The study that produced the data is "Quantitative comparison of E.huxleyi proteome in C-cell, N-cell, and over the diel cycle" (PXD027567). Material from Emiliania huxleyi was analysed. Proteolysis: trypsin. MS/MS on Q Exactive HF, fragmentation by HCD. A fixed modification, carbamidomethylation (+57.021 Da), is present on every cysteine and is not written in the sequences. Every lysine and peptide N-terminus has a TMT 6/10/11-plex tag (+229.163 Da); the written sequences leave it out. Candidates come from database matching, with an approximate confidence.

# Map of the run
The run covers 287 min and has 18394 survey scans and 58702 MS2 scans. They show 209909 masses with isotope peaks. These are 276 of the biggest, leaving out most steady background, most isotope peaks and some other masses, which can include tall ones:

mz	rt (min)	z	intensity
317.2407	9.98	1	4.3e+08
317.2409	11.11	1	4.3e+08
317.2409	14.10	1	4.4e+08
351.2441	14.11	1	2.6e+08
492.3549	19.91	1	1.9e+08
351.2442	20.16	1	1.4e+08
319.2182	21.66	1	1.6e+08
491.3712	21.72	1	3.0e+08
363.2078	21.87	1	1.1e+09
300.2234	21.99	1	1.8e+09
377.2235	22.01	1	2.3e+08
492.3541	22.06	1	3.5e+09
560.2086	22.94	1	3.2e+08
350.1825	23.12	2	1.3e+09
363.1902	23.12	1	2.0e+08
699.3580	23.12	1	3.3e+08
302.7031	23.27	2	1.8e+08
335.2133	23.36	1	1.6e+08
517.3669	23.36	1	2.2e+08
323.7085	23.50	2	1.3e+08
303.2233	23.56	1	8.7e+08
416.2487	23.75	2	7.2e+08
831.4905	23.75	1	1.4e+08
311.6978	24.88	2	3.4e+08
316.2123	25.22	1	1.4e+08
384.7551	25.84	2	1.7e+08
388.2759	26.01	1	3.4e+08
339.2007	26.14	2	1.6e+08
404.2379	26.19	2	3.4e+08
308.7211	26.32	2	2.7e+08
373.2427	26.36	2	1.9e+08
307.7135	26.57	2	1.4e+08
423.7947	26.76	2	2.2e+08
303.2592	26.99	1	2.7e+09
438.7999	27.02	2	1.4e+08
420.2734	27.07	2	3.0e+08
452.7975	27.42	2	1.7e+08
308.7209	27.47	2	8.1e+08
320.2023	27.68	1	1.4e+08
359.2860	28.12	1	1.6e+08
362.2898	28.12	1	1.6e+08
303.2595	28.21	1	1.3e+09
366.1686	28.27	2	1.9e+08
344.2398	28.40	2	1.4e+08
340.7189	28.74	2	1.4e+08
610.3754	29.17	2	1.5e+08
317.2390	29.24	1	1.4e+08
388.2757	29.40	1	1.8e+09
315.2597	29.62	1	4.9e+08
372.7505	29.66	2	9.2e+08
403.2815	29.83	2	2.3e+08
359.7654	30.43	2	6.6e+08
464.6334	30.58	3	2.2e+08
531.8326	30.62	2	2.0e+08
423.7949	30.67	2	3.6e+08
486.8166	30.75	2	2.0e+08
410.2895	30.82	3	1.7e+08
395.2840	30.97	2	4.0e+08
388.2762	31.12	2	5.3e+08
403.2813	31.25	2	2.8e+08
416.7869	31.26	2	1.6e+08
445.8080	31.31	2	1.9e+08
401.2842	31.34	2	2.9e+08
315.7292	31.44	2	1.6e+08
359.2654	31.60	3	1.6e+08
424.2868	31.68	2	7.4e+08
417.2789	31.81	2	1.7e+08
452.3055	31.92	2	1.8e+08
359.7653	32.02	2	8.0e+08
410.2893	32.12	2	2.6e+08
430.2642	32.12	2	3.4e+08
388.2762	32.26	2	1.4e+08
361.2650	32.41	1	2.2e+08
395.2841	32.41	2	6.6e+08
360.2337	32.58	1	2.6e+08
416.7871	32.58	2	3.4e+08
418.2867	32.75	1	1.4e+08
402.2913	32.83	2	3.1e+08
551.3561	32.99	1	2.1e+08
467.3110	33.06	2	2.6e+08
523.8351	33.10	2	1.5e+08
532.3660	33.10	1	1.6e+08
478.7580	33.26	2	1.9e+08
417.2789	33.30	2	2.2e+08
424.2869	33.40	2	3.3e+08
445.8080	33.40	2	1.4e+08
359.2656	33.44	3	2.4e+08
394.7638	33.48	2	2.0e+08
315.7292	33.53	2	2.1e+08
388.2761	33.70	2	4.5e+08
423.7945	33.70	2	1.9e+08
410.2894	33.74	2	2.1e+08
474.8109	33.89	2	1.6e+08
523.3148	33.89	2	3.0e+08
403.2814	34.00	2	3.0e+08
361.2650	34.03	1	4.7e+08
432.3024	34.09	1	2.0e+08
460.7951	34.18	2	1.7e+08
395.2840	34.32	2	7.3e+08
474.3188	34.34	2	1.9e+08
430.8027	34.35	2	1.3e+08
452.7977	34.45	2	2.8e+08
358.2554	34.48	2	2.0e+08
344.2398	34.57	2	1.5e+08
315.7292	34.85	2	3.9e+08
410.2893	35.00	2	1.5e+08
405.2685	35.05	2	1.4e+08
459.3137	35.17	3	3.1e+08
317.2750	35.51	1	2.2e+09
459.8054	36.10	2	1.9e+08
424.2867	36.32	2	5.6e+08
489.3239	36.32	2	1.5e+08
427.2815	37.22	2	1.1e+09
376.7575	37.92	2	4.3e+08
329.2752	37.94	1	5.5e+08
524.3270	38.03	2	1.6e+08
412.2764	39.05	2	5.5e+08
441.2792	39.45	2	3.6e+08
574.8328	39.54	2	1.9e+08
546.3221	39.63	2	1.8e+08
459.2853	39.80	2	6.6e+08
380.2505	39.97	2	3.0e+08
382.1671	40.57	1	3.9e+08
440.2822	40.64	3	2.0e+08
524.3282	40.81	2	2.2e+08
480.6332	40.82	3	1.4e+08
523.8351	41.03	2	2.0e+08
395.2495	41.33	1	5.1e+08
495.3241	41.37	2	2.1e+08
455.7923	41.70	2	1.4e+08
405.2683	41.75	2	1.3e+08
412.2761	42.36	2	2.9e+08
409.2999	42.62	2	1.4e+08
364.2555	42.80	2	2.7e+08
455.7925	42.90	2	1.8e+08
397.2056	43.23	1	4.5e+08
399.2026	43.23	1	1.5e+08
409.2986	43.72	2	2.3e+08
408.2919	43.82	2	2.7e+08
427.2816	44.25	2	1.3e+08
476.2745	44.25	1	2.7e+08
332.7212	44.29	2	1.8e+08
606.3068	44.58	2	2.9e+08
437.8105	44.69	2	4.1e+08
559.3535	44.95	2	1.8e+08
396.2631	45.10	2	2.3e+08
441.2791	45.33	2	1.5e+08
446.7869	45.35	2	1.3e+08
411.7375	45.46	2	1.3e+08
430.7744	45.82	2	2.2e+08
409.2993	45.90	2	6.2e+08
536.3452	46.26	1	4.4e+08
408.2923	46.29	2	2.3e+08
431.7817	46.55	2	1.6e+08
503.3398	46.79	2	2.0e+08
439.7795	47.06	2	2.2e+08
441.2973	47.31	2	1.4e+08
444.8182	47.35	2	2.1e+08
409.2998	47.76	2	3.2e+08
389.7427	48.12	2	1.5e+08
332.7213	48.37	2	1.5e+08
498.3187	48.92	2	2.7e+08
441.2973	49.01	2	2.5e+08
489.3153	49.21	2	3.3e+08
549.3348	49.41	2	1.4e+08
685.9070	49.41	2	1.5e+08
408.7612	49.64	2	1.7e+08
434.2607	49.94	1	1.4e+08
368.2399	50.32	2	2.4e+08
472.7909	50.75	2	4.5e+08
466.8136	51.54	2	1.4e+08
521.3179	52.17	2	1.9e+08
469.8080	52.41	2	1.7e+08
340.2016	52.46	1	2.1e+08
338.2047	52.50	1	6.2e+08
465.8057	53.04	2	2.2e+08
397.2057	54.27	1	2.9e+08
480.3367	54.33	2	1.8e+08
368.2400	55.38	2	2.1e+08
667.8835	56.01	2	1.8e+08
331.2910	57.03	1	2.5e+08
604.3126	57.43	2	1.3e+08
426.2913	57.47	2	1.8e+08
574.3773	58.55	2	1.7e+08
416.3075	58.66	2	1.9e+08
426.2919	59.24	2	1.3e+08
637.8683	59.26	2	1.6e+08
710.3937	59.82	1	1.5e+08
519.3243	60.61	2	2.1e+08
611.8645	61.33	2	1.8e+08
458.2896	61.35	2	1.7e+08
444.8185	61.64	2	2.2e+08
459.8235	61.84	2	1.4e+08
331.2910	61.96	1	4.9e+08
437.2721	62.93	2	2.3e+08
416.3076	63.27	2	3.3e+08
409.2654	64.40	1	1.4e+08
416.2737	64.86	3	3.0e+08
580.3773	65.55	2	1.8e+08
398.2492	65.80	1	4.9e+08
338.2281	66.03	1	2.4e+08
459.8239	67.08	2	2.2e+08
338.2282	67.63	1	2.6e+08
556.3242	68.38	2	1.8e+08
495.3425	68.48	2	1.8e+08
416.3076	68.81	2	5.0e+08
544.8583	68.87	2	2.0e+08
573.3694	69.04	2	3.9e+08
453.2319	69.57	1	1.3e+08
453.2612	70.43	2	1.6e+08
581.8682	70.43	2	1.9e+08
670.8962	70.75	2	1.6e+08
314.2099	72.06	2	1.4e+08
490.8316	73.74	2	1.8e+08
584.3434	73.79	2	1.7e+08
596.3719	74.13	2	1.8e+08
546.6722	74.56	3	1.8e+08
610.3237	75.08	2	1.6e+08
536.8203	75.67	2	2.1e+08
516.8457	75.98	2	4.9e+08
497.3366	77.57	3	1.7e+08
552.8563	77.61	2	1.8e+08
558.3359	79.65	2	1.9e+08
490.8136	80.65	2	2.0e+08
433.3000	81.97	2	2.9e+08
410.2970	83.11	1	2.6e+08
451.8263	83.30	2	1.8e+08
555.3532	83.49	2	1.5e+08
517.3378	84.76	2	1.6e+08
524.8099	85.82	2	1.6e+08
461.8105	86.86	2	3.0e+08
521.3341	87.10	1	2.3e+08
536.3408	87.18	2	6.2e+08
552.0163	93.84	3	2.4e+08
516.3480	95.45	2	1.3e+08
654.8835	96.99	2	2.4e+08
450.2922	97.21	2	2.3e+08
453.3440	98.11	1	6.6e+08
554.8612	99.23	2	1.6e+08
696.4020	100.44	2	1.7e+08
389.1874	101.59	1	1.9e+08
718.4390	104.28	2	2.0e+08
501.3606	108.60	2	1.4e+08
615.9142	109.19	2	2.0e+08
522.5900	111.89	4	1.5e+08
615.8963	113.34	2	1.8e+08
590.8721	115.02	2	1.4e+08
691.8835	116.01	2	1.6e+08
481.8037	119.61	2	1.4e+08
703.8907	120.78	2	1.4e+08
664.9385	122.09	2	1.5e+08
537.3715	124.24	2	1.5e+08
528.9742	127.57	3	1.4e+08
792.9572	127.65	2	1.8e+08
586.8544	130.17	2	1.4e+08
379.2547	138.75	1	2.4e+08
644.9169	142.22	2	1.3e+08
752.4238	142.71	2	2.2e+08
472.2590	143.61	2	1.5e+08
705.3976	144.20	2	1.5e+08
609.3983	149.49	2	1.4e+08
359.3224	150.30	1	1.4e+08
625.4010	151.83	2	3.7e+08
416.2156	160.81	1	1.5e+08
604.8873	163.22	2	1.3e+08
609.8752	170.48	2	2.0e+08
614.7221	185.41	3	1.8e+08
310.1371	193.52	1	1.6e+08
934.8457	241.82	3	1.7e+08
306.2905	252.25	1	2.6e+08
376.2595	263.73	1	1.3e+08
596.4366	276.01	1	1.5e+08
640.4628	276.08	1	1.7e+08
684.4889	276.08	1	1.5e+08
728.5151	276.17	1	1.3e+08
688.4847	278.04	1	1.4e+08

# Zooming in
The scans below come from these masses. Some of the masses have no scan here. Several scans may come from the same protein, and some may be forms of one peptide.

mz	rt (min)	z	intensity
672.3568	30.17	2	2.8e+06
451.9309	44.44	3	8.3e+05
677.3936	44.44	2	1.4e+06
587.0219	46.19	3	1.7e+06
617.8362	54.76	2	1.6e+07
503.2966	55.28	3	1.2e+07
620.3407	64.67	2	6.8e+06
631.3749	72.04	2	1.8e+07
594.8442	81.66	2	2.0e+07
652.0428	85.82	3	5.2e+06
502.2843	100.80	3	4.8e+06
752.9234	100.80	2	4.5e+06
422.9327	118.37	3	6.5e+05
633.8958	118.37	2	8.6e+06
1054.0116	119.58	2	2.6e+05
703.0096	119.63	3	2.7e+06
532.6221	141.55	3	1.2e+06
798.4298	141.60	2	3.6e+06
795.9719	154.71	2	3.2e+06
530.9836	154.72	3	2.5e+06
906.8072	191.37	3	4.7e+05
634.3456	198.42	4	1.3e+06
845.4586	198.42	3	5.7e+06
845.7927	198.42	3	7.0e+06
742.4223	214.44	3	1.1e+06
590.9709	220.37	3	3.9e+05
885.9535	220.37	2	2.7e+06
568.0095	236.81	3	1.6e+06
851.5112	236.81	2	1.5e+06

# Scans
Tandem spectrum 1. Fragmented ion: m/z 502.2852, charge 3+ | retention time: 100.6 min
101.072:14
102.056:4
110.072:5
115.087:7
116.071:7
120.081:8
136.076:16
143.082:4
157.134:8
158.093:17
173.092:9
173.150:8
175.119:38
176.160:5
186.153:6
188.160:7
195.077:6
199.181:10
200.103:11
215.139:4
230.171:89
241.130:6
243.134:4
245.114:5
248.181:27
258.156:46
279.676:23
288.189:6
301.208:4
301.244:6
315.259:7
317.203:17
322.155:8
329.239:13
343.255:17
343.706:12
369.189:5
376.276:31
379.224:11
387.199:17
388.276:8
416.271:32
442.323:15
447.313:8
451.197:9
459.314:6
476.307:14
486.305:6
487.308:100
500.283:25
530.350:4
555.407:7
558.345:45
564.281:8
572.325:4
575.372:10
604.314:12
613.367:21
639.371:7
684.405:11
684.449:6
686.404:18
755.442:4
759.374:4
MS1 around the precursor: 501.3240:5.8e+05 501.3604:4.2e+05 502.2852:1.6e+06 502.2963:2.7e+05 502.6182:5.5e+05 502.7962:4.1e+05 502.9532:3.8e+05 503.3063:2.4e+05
Fragment assignments:
y1: 175.119
y2: 322.155
y3: 451.197
y4: 564.281
b1: 317.203
b2: 416.271
b3: 487.308
b4: 558.345
b5: 686.404
y1-NH3: 158.093
y2-CH4SO: 258.156
y3-CH4SO: 387.199
y4-CH4SO: 500.283
y5-CH4SO: 613.367
y6-CH4SO: 684.405
y7-CH4SO: 755.442
a2: 388.276
a3: 459.314
a4: 530.350
Imm-Q: 101.072
Imm-E: 102.056
whole tag: 230.171
What it could be:
#1 SVAAQAALIEM(+15.99)R [99%]

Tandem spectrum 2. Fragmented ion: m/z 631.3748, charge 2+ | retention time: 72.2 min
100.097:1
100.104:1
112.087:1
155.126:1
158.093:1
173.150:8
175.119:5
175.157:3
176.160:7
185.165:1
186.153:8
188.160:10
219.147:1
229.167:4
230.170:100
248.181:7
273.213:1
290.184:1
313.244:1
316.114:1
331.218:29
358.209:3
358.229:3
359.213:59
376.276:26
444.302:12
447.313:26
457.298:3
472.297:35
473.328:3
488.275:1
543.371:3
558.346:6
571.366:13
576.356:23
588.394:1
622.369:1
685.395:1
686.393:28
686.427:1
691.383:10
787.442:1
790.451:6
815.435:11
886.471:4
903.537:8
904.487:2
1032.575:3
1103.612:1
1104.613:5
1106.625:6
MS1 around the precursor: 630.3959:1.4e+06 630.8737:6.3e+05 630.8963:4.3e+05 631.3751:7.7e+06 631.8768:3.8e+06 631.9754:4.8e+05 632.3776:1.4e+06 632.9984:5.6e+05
Fragment assignments:
y1: 376.276
y2: 447.313
y3: 576.356
y4: 691.383
y5: 790.451
y6: 903.537
b1: 359.213
b2: 472.297
b3: 571.366
b4: 686.393
b5: 815.435
b6: 886.471
y3-H2O: 558.346
a1: 331.218
a2: 444.302
a3: 543.371
a5: 787.442
p-H2O^2: 622.369
int. DEA: 316.114
whole tag: 230.170
What it could be:
#1 ELVDEAK [99%]

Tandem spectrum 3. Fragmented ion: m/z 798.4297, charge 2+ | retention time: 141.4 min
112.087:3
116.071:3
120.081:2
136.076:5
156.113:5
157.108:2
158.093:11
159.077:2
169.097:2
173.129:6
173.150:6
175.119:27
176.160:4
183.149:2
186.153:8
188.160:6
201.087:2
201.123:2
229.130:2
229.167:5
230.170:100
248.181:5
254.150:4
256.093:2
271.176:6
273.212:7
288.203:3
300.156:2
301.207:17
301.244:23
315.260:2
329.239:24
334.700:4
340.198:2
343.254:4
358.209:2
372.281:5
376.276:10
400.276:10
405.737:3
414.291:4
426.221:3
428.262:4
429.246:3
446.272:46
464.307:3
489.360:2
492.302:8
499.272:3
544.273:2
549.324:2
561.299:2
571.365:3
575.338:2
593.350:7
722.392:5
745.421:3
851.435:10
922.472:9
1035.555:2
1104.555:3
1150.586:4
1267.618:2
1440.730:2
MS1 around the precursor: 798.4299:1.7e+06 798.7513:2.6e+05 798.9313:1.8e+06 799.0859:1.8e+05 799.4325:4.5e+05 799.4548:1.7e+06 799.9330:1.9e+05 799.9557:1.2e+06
Fragment assignments:
y1: 175.119
y2: 288.203
y4: 446.272
y5: 561.299
y7: 745.421
y10: 1104.555
y11: 1267.618
b1: 329.239
b2: 492.302
b3: 593.350
b4: 722.392
b5: 851.435
b6: 922.472
b7: 1035.555
b8: 1150.586
y1-H2O: 157.108
y1-NH3: 158.093
y2-NH3: 271.176
y3-NH3: 358.209
y4-H2O: 428.262
y4-NH3: 429.246
y5-NH3: 544.273
b3-H2O: 575.338
a1: 301.244
a2: 464.307
int. AS: 159.077
int. SL-CO: 173.129
int. EA: 201.087
int. SL: 201.123
int. ALD: 300.156
Imm-R-NH3: 112.087
Imm-Y: 136.076
whole tag: 230.170
What it could be:
#1 VYTEEALDASLR [99%]

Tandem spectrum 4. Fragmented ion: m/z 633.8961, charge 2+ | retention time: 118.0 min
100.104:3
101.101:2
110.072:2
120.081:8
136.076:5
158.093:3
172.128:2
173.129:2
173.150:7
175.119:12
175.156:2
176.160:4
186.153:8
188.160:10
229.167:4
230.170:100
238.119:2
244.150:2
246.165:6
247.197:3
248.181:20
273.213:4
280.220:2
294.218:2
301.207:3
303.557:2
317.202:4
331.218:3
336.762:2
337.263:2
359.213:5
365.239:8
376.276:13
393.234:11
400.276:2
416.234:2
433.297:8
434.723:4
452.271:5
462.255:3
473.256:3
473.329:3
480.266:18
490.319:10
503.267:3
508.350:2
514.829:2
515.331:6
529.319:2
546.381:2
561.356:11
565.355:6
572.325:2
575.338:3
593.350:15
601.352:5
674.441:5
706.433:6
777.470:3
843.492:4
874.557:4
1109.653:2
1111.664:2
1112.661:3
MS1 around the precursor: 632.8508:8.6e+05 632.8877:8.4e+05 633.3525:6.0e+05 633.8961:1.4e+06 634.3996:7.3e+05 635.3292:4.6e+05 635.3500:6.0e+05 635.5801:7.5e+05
Fragment assignments:
y1: 376.276
y2: 433.297
y3: 490.319
y4: 561.356
y5: 674.441
y7: 874.557
b1: 393.234
b2: 480.266
b3: 593.350
b4: 706.433
b5: 777.470
b2-H2O: 462.255
b3-H2O: 575.338
a1: 365.239
a2: 452.271
a3: 565.355
Imm-Y: 136.076
whole tag: 230.170
What it could be:
#1 YSLLAGGK [99%]

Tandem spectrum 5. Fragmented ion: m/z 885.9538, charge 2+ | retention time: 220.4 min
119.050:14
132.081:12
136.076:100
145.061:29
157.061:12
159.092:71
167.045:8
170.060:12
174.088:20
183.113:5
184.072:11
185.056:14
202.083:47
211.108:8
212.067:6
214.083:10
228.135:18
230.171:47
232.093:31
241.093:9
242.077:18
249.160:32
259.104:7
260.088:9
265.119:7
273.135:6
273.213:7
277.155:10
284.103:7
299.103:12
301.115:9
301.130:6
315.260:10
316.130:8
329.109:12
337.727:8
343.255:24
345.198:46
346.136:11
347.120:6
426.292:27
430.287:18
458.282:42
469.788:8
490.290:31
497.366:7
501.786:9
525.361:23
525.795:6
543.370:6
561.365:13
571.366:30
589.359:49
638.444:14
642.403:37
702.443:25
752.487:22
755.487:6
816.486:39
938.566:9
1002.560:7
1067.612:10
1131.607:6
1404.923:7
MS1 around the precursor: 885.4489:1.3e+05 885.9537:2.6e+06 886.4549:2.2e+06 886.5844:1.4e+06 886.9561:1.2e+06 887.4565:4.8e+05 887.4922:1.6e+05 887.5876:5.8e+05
Fragment assignments:
b1: 343.255
b2: 490.290
b3: 589.359
b4: 702.443
b5: 816.486
b6: 1002.560
b7: 1131.607
y2-H2O: 145.061
y3-H2O: 232.093
y4-H2O: 346.136
y4-NH3: 347.120
b2-CH4SO: 426.292
b3-CH4SO: 525.361
b4-CH4SO: 638.444
b5-CH4SO: 752.487
b6-CH4SO: 938.566
b7-CH4SO: 1067.612
a1: 315.260
a3: 561.365
int. NSG-H2O: 241.093
int. NSG: 259.104
Imm-Y: 136.076
Imm-W: 159.092
whole tag: 230.171
What it could be:
#1 LM(+15.99)VINWEYLNSGS [99%]

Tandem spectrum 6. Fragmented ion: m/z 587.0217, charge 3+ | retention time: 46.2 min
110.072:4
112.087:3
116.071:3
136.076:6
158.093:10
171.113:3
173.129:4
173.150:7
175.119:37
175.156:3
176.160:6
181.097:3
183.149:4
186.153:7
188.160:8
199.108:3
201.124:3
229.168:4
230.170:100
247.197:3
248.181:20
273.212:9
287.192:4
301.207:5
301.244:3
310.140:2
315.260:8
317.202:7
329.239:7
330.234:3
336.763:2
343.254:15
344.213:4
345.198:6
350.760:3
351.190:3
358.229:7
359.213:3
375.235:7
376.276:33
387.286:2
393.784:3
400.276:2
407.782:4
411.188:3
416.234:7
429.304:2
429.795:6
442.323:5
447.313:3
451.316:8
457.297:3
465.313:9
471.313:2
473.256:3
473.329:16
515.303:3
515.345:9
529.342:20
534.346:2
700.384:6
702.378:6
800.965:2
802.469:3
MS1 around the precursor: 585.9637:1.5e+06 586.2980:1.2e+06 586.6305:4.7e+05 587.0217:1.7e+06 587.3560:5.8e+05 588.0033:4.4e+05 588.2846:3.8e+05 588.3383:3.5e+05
Fragment assignments:
y1: 175.119
y3: 375.235
y6: 702.378
b1: 343.254
b2^2: 350.760
b4^2: 429.795
b5^2: 465.313
b6^2: 529.342
y1-NH3: 158.093
a1: 315.260
Imm-R-NH3: 112.087
whole tag: 230.170
What it could be:
#1 LKTGAQPTETVR [99%]

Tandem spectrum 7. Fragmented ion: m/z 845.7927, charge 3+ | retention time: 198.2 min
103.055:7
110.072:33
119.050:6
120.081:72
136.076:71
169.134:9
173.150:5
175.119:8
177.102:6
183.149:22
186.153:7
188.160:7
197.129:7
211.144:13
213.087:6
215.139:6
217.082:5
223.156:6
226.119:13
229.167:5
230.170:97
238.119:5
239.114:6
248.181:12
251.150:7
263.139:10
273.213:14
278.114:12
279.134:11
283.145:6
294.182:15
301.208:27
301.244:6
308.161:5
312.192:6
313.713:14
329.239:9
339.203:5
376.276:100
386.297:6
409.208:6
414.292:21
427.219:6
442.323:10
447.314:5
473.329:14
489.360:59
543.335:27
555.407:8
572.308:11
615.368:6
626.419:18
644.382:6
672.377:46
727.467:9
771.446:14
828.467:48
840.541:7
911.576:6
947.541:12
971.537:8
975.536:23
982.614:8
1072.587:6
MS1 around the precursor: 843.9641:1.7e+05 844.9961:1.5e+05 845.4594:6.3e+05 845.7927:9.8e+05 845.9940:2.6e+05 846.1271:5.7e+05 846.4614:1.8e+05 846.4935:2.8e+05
Fragment assignments:
y1: 376.276
y2: 489.360
y3: 626.419
y3^2: 313.713
y4: 727.467
y6: 971.537
y7: 1072.587
b1: 301.208
b2: 414.292
b3: 543.335
b4: 672.377
b5: 771.446
b6: 828.467
b7: 975.536
a1: 273.213
a2: 386.297
a4: 644.382
a7: 947.541
int. PL-CO: 183.149
int. LT-H2O: 197.129
int. PL: 211.144
int. LT: 215.139
int. TD: 217.082
int. HL-CO: 223.156
int. TH: 239.114
int. HL: 251.150
int. YN: 278.114
int. PLT-H2O: 294.182
int. PLT: 312.192
int. PLTD: 427.219
Imm-H: 110.072
Imm-F: 120.081
Imm-Y: 136.076
whole tag: 230.170
What it could be:
#1 ALEEVGFYNPLTDETHLK selected as M+1 [99%]

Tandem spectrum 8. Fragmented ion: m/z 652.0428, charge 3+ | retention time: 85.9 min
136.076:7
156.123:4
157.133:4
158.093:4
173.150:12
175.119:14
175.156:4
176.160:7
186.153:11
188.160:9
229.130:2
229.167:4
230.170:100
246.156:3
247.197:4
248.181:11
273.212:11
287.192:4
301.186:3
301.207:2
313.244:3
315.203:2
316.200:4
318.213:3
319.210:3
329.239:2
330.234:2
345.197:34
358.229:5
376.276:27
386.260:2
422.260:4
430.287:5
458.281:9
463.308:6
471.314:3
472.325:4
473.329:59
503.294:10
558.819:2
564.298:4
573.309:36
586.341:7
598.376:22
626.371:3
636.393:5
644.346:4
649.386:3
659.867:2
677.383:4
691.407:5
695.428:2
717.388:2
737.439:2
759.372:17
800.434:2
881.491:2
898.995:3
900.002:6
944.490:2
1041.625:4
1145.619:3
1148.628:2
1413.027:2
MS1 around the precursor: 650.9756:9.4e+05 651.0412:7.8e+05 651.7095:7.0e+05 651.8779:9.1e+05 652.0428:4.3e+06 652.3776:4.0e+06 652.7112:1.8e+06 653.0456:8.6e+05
Fragment assignments:
y1: 376.276
y2: 473.329
y3: 636.393
y4: 737.439
y6^2: 598.376
y8^2: 691.407
b1: 345.197
b2: 458.281
b3: 573.309
b4: 644.346
b5: 759.372
b6^2: 558.819
b8^2: 659.867
a2: 430.287
Imm-Y: 136.076
whole tag: 230.170
What it could be:
#1 DLDADKTTYPK [99%]

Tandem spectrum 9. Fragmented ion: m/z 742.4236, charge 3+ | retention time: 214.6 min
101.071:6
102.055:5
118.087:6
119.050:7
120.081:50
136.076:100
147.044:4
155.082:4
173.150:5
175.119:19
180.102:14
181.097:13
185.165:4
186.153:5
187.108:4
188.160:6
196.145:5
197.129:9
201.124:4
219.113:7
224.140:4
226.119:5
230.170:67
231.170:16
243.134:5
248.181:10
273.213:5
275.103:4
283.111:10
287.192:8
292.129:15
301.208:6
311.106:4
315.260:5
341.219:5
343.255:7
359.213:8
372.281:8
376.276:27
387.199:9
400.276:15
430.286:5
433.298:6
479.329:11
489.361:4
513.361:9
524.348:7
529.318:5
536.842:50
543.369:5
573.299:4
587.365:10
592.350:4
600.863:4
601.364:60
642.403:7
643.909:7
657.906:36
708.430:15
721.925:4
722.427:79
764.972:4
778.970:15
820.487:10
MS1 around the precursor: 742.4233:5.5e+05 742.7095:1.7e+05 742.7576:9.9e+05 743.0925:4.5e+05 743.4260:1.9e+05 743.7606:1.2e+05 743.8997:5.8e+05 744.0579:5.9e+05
Fragment assignments:
y1: 118.087
y2: 231.170
b1: 287.192
b2: 400.276
b3: 513.361
b5^2: 479.329
b6^2: 536.842
b7^2: 601.364
b8^2: 657.906
b9^2: 722.427
b10^2: 778.970
y3-H2O: 341.219
a2: 372.281
int. IS: 201.124
int. EL: 243.134
int. M(+15.99)Y-CO: 283.111
int. YQ: 292.129
int. M(+15.99)Y: 311.106
Imm-Q: 101.071
Imm-E: 102.055
Imm-Y: 136.076
whole tag: 230.170
What it could be:
#1 GIISKDELELM(+15.99)YQLV [99%]

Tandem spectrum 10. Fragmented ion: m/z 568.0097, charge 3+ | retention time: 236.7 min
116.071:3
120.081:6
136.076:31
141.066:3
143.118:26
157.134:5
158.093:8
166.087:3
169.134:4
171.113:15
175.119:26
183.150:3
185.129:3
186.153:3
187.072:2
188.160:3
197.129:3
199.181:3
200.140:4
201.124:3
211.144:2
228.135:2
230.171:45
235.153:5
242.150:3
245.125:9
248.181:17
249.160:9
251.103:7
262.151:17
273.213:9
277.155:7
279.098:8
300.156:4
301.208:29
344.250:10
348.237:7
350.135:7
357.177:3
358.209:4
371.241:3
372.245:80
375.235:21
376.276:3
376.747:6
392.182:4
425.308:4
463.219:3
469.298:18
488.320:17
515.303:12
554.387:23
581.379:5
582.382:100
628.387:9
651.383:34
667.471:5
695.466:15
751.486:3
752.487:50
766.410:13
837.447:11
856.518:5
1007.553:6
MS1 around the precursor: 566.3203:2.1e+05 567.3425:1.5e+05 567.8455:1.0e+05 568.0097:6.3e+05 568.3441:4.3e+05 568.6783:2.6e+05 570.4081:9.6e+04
Fragment assignments:
y1: 175.119
y2: 262.151
y3: 375.235
y4: 488.320
y5: 651.383
y6: 766.410
y7: 837.447
y9: 1007.553
b1: 301.208
b2: 372.245
b3: 469.298
b4: 582.382
b5: 695.466
b6: 752.487
y1-NH3: 158.093
y2-NH3: 245.125
y3-NH3: 358.209
a1: 273.213
a2: 344.250
a4: 554.387
a5: 667.471
int. LG-CO: 143.118
int. LA-CO: 157.134
int. LG: 171.113
int. PL-CO: 183.150
int. LA: 185.129
int. AD: 187.072
int. IS: 201.124
int. PL: 211.144
int. GLA: 242.150
int. YI-CO: 249.160
int. DY-CO: 251.103
int. YI: 277.155
int. DY: 279.098
int. LAD: 300.156
int. ADY: 350.135
int. GLAD: 357.177
int. DYI: 392.182
int. LADY: 463.219
Imm-Y: 136.076
whole tag: 230.171
What it could be:
#1 AAPLLGLADYIISR [99%]

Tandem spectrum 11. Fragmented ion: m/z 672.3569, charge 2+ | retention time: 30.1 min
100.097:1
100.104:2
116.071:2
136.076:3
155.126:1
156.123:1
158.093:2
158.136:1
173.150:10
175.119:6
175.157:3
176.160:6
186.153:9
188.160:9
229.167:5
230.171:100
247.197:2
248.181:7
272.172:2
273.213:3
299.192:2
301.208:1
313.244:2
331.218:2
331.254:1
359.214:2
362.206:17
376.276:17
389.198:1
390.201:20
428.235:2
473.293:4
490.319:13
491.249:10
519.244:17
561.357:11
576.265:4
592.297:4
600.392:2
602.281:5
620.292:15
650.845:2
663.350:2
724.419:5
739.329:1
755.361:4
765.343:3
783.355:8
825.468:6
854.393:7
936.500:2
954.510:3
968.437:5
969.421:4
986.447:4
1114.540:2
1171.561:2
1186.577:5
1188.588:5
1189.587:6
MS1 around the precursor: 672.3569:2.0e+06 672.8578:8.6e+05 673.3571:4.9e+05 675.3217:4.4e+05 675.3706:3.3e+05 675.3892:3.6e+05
Fragment assignments:
y1: 376.276
y2: 490.319
y3: 561.357
y4: 724.419
y5: 825.468
y6: 954.510
b1: 390.201
b2: 519.244
b3: 620.292
b4: 783.355
b5: 854.393
b6: 968.437
y2-NH3: 473.293
y6-H2O: 936.500
b3-H2O: 602.281
b4-H2O: 765.343
a1: 362.206
a2: 491.249
a3: 592.297
a4: 755.361
p-H2O^2: 663.350
Imm-Y: 136.076
whole tag: 230.171
What it could be:
#1 CETYANK [99%]

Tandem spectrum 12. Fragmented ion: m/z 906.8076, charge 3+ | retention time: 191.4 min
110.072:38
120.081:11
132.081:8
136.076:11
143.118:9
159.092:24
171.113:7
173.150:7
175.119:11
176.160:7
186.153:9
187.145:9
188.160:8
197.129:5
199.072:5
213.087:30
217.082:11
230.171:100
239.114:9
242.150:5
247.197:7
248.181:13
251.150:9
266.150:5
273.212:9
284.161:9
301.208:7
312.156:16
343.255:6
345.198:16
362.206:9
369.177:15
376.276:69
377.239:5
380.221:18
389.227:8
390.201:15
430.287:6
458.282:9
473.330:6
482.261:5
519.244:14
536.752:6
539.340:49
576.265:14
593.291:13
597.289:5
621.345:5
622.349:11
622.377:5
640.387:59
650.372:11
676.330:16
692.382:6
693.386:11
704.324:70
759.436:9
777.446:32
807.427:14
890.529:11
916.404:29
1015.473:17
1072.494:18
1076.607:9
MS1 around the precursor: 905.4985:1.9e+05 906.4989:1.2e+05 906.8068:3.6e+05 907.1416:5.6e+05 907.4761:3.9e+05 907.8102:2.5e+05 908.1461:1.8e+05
Fragment assignments:
y1: 376.276
y2: 539.340
y3: 640.387
y4: 777.446
y4^2: 389.227
y5: 890.529
y6: 1076.607
b1: 390.201
b2: 519.244
b3: 576.265
b4: 704.324
b6: 916.404
b7: 1015.473
b8: 1072.494
y3-H2O: 622.377
y4-H2O: 759.436
y4-H2O^2: 380.221
y8-H2O^2: 650.372
a1: 362.206
a4: 676.330
int. GI-CO: 143.118
int. GI: 171.113
int. DT-H2O: 199.072
int. PD: 213.087
int. DT: 217.082
int. HT: 239.114
int. LQ: 242.150
int. IH: 251.150
int. PDV: 312.156
int. PDVG: 369.177
int. PDVGI: 482.261
int. PDVGID: 597.289
Imm-H: 110.072
Imm-Y: 136.076
Imm-W: 159.092
whole tag: 230.171
What it could be:
#1 CEGQPDVGIDTLQWIHTYK [99%]

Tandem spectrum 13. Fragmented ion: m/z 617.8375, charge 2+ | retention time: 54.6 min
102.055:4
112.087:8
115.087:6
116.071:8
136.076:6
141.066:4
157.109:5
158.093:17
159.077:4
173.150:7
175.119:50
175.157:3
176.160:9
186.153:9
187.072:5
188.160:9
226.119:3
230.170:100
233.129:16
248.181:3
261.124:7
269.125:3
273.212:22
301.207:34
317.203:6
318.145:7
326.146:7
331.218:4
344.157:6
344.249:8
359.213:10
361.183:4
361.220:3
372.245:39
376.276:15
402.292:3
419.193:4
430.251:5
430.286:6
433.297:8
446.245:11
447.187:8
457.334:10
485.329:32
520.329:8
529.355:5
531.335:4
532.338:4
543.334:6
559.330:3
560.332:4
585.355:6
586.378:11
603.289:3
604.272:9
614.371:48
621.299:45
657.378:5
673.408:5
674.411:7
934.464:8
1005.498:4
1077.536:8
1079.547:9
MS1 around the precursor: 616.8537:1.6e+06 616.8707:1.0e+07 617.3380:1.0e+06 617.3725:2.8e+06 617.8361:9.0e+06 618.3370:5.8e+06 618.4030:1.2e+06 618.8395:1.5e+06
Fragment assignments:
y1: 175.119
y3: 361.183
y5: 621.299
y8: 934.464
b1: 301.207
b2: 372.245
b3: 485.329
b4: 614.371
y1-H2O: 157.109
y1-NH3: 158.093
y3-NH3: 344.157
y5-H2O: 603.289
y5-NH3: 604.272
a1: 273.212
a2: 344.249
a3: 457.334
a4: 586.378
int. GE-CO: 159.077
int. GE: 187.072
int. PY-CO: 233.129
int. PY: 261.124
int. PYG: 318.145
int. EPYG: 447.187
Imm-E: 102.055
Imm-R-NH3: 112.087
Imm-Y: 136.076
whole tag: 230.170
What it could be:
#1 AALEPYGER [99%]

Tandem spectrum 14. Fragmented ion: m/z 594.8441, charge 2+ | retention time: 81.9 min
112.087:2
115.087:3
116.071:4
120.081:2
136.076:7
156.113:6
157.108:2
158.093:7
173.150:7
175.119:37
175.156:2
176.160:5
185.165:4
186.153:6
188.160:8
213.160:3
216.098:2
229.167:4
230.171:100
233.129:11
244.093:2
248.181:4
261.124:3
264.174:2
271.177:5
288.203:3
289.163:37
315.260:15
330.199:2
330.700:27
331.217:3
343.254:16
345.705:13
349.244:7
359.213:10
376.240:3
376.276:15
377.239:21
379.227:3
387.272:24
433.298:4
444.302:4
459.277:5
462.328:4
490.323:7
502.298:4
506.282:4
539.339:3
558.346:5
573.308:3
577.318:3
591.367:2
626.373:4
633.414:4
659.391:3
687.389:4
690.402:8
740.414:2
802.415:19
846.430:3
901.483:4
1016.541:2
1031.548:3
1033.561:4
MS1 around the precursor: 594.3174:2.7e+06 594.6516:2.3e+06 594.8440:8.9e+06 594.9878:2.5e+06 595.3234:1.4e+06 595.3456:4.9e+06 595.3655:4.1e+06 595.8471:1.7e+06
Fragment assignments:
y1: 175.119
y2: 288.203
y3: 387.272
y4: 502.298
y7: 846.430
b1: 343.254
b2: 444.302
b3: 558.346
b4: 687.389
b5: 802.415
b6: 901.483
y1-H2O: 157.108
y1-NH3: 158.093
y2-NH3: 271.177
a1: 315.260
a4: 659.391
Imm-R-NH3: 112.087
whole tag: 230.171
What it could be:
#1 ITNEDVLR [99%]

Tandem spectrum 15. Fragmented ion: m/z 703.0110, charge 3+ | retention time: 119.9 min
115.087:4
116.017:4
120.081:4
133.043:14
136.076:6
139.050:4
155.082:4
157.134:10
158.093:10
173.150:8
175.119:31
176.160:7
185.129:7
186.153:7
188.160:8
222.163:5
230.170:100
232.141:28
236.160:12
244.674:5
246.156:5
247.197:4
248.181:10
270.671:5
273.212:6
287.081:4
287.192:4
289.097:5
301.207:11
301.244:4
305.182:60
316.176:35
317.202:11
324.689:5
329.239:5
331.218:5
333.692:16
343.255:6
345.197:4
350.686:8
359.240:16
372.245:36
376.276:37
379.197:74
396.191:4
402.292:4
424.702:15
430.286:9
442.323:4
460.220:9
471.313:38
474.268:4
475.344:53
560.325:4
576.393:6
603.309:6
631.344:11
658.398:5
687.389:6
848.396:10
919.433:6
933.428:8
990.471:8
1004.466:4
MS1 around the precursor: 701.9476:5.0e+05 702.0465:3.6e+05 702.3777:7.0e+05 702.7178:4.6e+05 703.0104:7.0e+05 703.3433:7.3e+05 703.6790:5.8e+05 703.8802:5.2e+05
Fragment assignments:
y1: 175.119
y2: 246.156
y3: 359.240
y4: 474.268
y5: 603.309
y9: 933.428
y10: 1004.466
b1: 301.207
b2: 372.245
b3: 471.313
b4: 631.344
b6: 848.396
b7: 919.433
b8: 990.471
y1-NH3: 158.093
a1: 273.212
int. CGA: 289.097
Imm-C(cam): 133.043
whole tag: 230.170
What it could be:
#1 AAVCCGAALAGASDEDLAR [99%]

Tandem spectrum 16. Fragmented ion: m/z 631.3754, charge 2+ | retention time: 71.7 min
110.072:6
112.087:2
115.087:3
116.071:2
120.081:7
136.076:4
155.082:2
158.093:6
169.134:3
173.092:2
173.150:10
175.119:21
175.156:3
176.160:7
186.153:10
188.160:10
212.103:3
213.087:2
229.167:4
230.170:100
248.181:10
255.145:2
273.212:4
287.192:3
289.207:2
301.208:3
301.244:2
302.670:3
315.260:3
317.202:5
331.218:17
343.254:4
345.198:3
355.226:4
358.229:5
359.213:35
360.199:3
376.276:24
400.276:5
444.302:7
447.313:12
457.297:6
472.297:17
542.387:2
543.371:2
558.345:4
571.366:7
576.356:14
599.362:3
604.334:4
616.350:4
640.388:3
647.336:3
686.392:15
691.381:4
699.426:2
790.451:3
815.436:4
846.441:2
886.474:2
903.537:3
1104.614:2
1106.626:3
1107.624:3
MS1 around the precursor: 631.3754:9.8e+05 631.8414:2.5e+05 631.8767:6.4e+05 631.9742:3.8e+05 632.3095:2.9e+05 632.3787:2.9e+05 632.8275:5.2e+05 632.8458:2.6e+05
Same precursor as scan 2. Recurring here: scan 2's b5, b6, y1, y2, y3, y4, y5 and y6.
Fragment assignments:
y1: 376.276
y2: 447.313
y3: 576.356
y4: 691.381
y5: 790.451
y6: 903.537
b1: 359.213
b2: 472.297
b3: 571.366
b4: 686.392
b5: 815.436
b6: 886.474
y3-H2O: 558.345
a1: 331.218
a2: 444.302
a3: 543.371
whole tag: 230.170
What it could be:
#1 ELVDEAK [99%]

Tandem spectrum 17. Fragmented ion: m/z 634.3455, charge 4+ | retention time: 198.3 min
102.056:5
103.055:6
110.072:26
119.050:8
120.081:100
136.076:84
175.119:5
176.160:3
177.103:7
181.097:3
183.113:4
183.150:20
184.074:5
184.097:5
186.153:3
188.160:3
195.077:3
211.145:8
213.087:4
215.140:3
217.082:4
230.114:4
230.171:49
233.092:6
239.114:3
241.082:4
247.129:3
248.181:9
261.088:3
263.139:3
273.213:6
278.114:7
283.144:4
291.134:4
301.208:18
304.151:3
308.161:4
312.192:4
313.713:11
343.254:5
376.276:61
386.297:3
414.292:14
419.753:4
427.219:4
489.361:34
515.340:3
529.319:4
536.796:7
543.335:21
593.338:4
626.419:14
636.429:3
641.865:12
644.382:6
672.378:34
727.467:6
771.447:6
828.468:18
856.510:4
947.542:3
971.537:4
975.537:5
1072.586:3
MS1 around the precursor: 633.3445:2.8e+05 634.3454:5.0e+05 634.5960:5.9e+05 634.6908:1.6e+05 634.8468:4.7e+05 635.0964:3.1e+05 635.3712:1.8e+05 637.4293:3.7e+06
Fragment assignments:
y1: 376.276
y2: 489.361
y3: 626.419
y3^2: 313.713
y4: 727.467
y5: 856.510
y6: 971.537
y7: 1072.586
y7^2: 536.796
y8^2: 593.338
y9^2: 641.865
b1: 301.208
b2: 414.292
b3: 543.335
b4: 672.378
b5: 771.447
b6: 828.468
b7: 975.537
y5-H2O^2: 419.753
a1: 273.213
a2: 386.297
a3: 515.340
a4: 644.382
a7: 947.542
int. PL-CO: 183.150
int. PL: 211.145
int. LT: 215.140
int. TD: 217.082
int. TH: 239.114
int. YN: 278.114
int. PLT: 312.192
int. PLTD: 427.219
Imm-E: 102.056
Imm-H: 110.072
Imm-F: 120.081
Imm-Y: 136.076
whole tag: 230.171
What it could be:
#1 ALEEVGFYNPLTDETHLK [99%]

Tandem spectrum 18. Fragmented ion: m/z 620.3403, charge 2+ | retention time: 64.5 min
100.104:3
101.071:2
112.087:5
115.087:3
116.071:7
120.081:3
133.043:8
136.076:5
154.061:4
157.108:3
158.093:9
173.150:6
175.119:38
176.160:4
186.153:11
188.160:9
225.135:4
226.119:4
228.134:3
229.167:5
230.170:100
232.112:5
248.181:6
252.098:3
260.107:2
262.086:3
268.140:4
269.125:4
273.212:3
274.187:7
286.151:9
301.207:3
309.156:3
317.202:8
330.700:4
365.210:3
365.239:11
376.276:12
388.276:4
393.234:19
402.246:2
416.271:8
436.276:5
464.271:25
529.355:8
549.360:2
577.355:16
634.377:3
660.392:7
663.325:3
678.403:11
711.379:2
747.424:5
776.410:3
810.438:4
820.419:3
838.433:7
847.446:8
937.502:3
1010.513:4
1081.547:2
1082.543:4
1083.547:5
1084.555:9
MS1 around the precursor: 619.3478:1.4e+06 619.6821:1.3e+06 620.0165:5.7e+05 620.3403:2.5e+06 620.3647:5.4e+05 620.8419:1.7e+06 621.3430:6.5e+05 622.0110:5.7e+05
Fragment assignments:
y1: 175.119
y3: 402.246
y5: 663.325
y6: 776.410
y7: 847.446
b1: 393.234
b2: 464.271
b3: 577.355
b4: 678.403
b5: 838.433
b6: 937.502
y1-H2O: 157.108
y1-NH3: 158.093
y2-NH3: 286.151
b4-H2O: 660.392
b5-H2O: 820.419
a1: 365.239
a2: 436.276
a3: 549.360
a5: 810.438
Imm-Q: 101.071
Imm-R-NH3: 112.087
Imm-C(cam): 133.043
Imm-Y: 136.076
whole tag: 230.170
What it could be:
#1 YALTCVQR [99%]

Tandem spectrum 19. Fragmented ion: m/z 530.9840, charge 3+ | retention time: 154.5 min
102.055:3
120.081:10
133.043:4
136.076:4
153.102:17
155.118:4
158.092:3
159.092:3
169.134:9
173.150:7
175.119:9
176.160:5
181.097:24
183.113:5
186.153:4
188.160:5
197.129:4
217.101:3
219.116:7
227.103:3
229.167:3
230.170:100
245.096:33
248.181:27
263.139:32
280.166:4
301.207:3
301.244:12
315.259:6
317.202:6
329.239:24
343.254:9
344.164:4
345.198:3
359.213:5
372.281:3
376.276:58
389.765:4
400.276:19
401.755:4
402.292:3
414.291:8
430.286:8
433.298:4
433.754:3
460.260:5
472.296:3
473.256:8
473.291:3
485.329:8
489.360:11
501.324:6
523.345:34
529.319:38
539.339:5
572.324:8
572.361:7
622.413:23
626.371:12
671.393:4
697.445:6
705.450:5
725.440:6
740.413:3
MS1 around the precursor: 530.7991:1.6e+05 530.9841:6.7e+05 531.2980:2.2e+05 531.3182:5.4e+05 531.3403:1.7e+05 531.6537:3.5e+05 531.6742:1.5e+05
Fragment assignments:
y1: 376.276
y2: 523.345
y3: 622.413
y5^2: 433.754
b1: 329.239
b2: 400.276
b3: 529.319
b4: 626.371
b5: 725.440
y4-CH4SO: 705.450
y5-CH4SO^2: 401.755
a1: 301.244
a2: 372.281
a3: 501.324
a5: 697.445
int. VPM(+15.99): 344.164
Imm-E: 102.055
Imm-F: 120.081
whole tag: 230.170
What it could be:
#1 VAEPVPM(+15.99)VFK [98%]

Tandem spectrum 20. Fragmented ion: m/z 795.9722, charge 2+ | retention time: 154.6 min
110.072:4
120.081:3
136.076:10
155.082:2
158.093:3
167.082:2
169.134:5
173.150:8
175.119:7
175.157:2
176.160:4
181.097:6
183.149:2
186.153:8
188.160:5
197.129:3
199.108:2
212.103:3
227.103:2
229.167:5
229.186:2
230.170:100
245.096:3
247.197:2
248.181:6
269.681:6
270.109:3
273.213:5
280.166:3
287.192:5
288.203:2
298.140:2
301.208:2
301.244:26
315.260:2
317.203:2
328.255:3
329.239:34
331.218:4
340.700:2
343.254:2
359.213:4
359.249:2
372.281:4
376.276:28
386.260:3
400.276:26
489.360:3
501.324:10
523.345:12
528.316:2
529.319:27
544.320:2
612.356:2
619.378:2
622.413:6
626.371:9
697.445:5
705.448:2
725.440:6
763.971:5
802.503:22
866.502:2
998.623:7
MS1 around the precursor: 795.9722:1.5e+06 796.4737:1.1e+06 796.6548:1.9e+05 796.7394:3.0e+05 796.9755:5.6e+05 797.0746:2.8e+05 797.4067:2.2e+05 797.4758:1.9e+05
The same neutral mass as scan 19, at another charge and at about the same time. The peaks in common include that scan's b1, b2, b3, b4, b5, y1, y2 and y3.
Fragment assignments:
y1: 376.276
y2: 523.345
y3: 622.413
y5: 866.502
b1: 329.239
b2: 400.276
b3: 529.319
b4: 626.371
b5: 725.440
y1-NH3: 359.249
y4-CH4SO: 705.448
y5-CH4SO: 802.503
y7-CH4SO: 998.623
a1: 301.244
a2: 372.281
a3: 501.324
a5: 697.445
p-CH4SO^2: 763.971
int. AEP: 298.140
Imm-F: 120.081
whole tag: 230.170
What it could be:
#1 VAEPVPM(+15.99)VFK [98%]

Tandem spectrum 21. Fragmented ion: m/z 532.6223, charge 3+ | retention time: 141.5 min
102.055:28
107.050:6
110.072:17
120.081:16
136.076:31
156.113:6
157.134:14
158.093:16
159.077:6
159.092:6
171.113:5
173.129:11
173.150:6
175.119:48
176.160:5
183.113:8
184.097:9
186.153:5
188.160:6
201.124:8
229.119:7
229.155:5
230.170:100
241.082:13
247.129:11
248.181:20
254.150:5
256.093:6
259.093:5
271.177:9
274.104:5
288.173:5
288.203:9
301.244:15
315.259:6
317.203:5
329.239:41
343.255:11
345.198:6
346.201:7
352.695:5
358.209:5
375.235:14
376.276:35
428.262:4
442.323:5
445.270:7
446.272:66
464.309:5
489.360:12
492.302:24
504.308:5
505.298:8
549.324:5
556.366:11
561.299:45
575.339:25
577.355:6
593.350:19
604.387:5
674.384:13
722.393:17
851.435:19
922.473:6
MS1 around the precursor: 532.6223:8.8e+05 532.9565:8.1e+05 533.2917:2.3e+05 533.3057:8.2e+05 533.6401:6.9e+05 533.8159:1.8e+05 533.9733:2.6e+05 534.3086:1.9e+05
The same neutral mass as scan 3, in a different charge state and at about the same time. Recurring here: scan 3's b3, b4, b5, b6, y1, y2, y4 and y5.
Fragment assignments:
y1: 175.119
y2: 288.203
y3: 375.235
y4: 446.272
y5: 561.299
y6: 674.384
b1: 329.239
b2: 492.302
b3: 593.350
b4: 722.393
b5: 851.435
b6: 922.473
y1-NH3: 158.093
y2-NH3: 271.177
y3-NH3: 358.209
y4-H2O: 428.262
b3-H2O: 575.339
a1: 301.244
a2: 464.309
int. AS: 159.077
int. SL-CO: 173.129
int. SL-H2O: 183.113
int. SL: 201.124
int. LD: 229.119
int. EE-H2O: 241.082
int. DAS-H2O: 256.093
int. EE: 259.093
int. DAS: 274.104
Imm-E: 102.055
Imm-Y: 136.076
whole tag: 230.170
What it could be:
#1 VYTEEALDASLR [99%]

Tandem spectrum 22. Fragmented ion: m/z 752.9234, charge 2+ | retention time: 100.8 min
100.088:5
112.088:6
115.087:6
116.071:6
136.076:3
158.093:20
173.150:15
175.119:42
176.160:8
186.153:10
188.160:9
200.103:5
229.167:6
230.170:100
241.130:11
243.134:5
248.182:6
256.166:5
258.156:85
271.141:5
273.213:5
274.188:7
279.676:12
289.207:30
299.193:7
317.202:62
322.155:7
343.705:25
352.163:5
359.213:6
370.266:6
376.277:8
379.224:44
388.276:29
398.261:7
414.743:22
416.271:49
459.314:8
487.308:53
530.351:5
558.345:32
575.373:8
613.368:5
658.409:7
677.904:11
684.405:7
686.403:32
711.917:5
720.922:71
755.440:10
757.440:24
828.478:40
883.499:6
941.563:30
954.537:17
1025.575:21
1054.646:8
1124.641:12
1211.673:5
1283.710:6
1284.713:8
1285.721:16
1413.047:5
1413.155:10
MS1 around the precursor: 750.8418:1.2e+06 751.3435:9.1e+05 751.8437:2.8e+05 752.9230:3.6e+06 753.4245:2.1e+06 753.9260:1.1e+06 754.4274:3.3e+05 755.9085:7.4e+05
The same neutral mass as scan 1, at another charge and at about the same time. Shared peaks include scan 1's b1, b2, b3, b4, b5, y1 and y2.
Fragment assignments:
y1: 175.119
y2: 322.155
b1: 317.202
b2: 416.271
b3: 487.308
b4: 558.345
b5: 686.403
b6: 757.440
b7: 828.478
b8: 941.563
b9: 1054.646
y1-NH3: 158.093
y2-CH4SO: 258.156
y5-CH4SO: 613.368
y6-CH4SO: 684.405
y7-CH4SO: 755.440
y8-CH4SO: 883.499
y9-CH4SO: 954.537
y10-CH4SO: 1025.575
y11-CH4SO: 1124.641
b2-H2O: 398.261
a1: 289.207
a2: 388.276
a3: 459.314
a4: 530.351
a5: 658.409
p-CH4SO^2: 720.922
int. AQ: 200.103
int. IE: 243.134
int. AAL: 256.166
int. AAQ: 271.141
Imm-R-NH3: 112.088
whole tag: 230.170
What it could be:
#1 SVAAQAALIEM(+15.99)R [99%]

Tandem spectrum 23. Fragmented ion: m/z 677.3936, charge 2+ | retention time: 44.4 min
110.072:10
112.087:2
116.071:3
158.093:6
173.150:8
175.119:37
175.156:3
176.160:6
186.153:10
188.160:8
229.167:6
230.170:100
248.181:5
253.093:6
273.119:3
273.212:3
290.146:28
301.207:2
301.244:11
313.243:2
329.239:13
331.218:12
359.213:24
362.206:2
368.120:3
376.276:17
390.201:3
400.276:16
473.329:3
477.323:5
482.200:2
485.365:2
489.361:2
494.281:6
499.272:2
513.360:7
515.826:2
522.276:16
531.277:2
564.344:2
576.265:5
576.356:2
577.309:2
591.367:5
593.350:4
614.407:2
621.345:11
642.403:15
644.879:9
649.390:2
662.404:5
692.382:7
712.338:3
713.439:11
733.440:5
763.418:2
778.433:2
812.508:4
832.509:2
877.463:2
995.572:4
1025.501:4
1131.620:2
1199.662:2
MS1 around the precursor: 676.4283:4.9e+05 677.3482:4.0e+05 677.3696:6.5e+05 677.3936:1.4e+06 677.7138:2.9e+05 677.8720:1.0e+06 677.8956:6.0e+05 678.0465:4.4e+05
Fragment assignments:
y1: 376.276
y2: 477.323
y3: 591.367
y4: 662.404
y5: 733.440
y6: 832.509
y7: 995.572
b1: 359.213
b2: 522.276
b3: 621.345
b4: 692.382
b5: 763.418
b6: 877.463
a1: 331.218
a2: 494.281
a3: 593.350
whole tag: 230.170
What it could be:
#1 EYVAANTK [99%]

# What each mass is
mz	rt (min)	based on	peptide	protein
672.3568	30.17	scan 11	CETYANK	GGPS
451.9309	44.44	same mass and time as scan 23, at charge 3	EYVAANTK	GGPS
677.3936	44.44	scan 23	EYVAANTK	GGPS
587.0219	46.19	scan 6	LKTGAQPTETVR	rps16
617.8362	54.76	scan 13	AALEPYGER	GGPS
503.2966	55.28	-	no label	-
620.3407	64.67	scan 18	YALTCVQR	Uncharacterized protein (R1CJA6)
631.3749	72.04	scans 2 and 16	ELVDEAK	GGPS
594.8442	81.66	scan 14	ITNEDVLR	Uncharacterized protein (R1CJA6)
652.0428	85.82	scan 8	DLDADKTTYPK	GGPS
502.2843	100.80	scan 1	SVAAQAALIEM(+15.99)R	Uncharacterized protein (R1CJA6)
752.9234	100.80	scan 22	SVAAQAALIEM(+15.99)R	Uncharacterized protein (R1CJA6)
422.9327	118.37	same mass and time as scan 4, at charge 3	YSLLAGGK	GGPS
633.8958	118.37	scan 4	YSLLAGGK	GGPS
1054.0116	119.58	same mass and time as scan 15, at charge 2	AAVCCGAALAGASDEDLAR	GGPS
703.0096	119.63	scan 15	AAVCCGAALAGASDEDLAR	GGPS
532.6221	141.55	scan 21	VYTEEALDASLR	GGPS
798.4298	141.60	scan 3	VYTEEALDASLR	GGPS
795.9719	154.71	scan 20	VAEPVPM(+15.99)VFK	Uncharacterized protein (R1CJA6)
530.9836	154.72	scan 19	VAEPVPM(+15.99)VFK	Uncharacterized protein (R1CJA6)
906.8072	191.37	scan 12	CEGQPDVGIDTLQWIHTYK	GGPS
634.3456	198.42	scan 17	ALEEVGFYNPLTDETHLK	rps16
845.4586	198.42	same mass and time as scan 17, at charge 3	ALEEVGFYNPLTDETHLK	rps16
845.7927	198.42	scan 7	ALEEVGFYNPLTDETHLK selected as M+1	rps16
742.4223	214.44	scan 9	GIISKDELELM(+15.99)YQLV	Uncharacterized protein (R1CJA6)
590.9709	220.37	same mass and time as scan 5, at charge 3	LM(+15.99)VINWEYLNSGS	Uncharacterized protein (R1CJA6)
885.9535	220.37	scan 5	LM(+15.99)VINWEYLNSGS	Uncharacterized protein (R1CJA6)
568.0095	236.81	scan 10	AAPLLGLADYIISR	GGPS
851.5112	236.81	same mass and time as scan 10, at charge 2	AAPLLGLADYIISR	GGPS

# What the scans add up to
- Scans 1, 5, 9, 14, 18, 19, 20 and 22: 6 peptides of Uncharacterized protein (EMIHUDRAFT_95543, R1CJA6). These scans cover residues 2-11, 24-31, 36-50, 57-68 and 141-161 of its 161 residues.
- Scans 2, 3, 4, 8, 10, 11, 12, 13, 15, 16, 21 and 23: 10 peptides of Geranylgeranyl pyrophosphate synthase (GGPS, R1CWE3). These scans cover residues 53-64, 79-86, 164-171, 204-222, 229-254, 282-292 and 305-334 of its 336 residues.
- Scans 6, 7 and 17: 2 peptides of Small ribosomal subunit protein bS16c (rps16, Q4G391). These scans cover residues 32-49 and 57-68 of its 81 residues.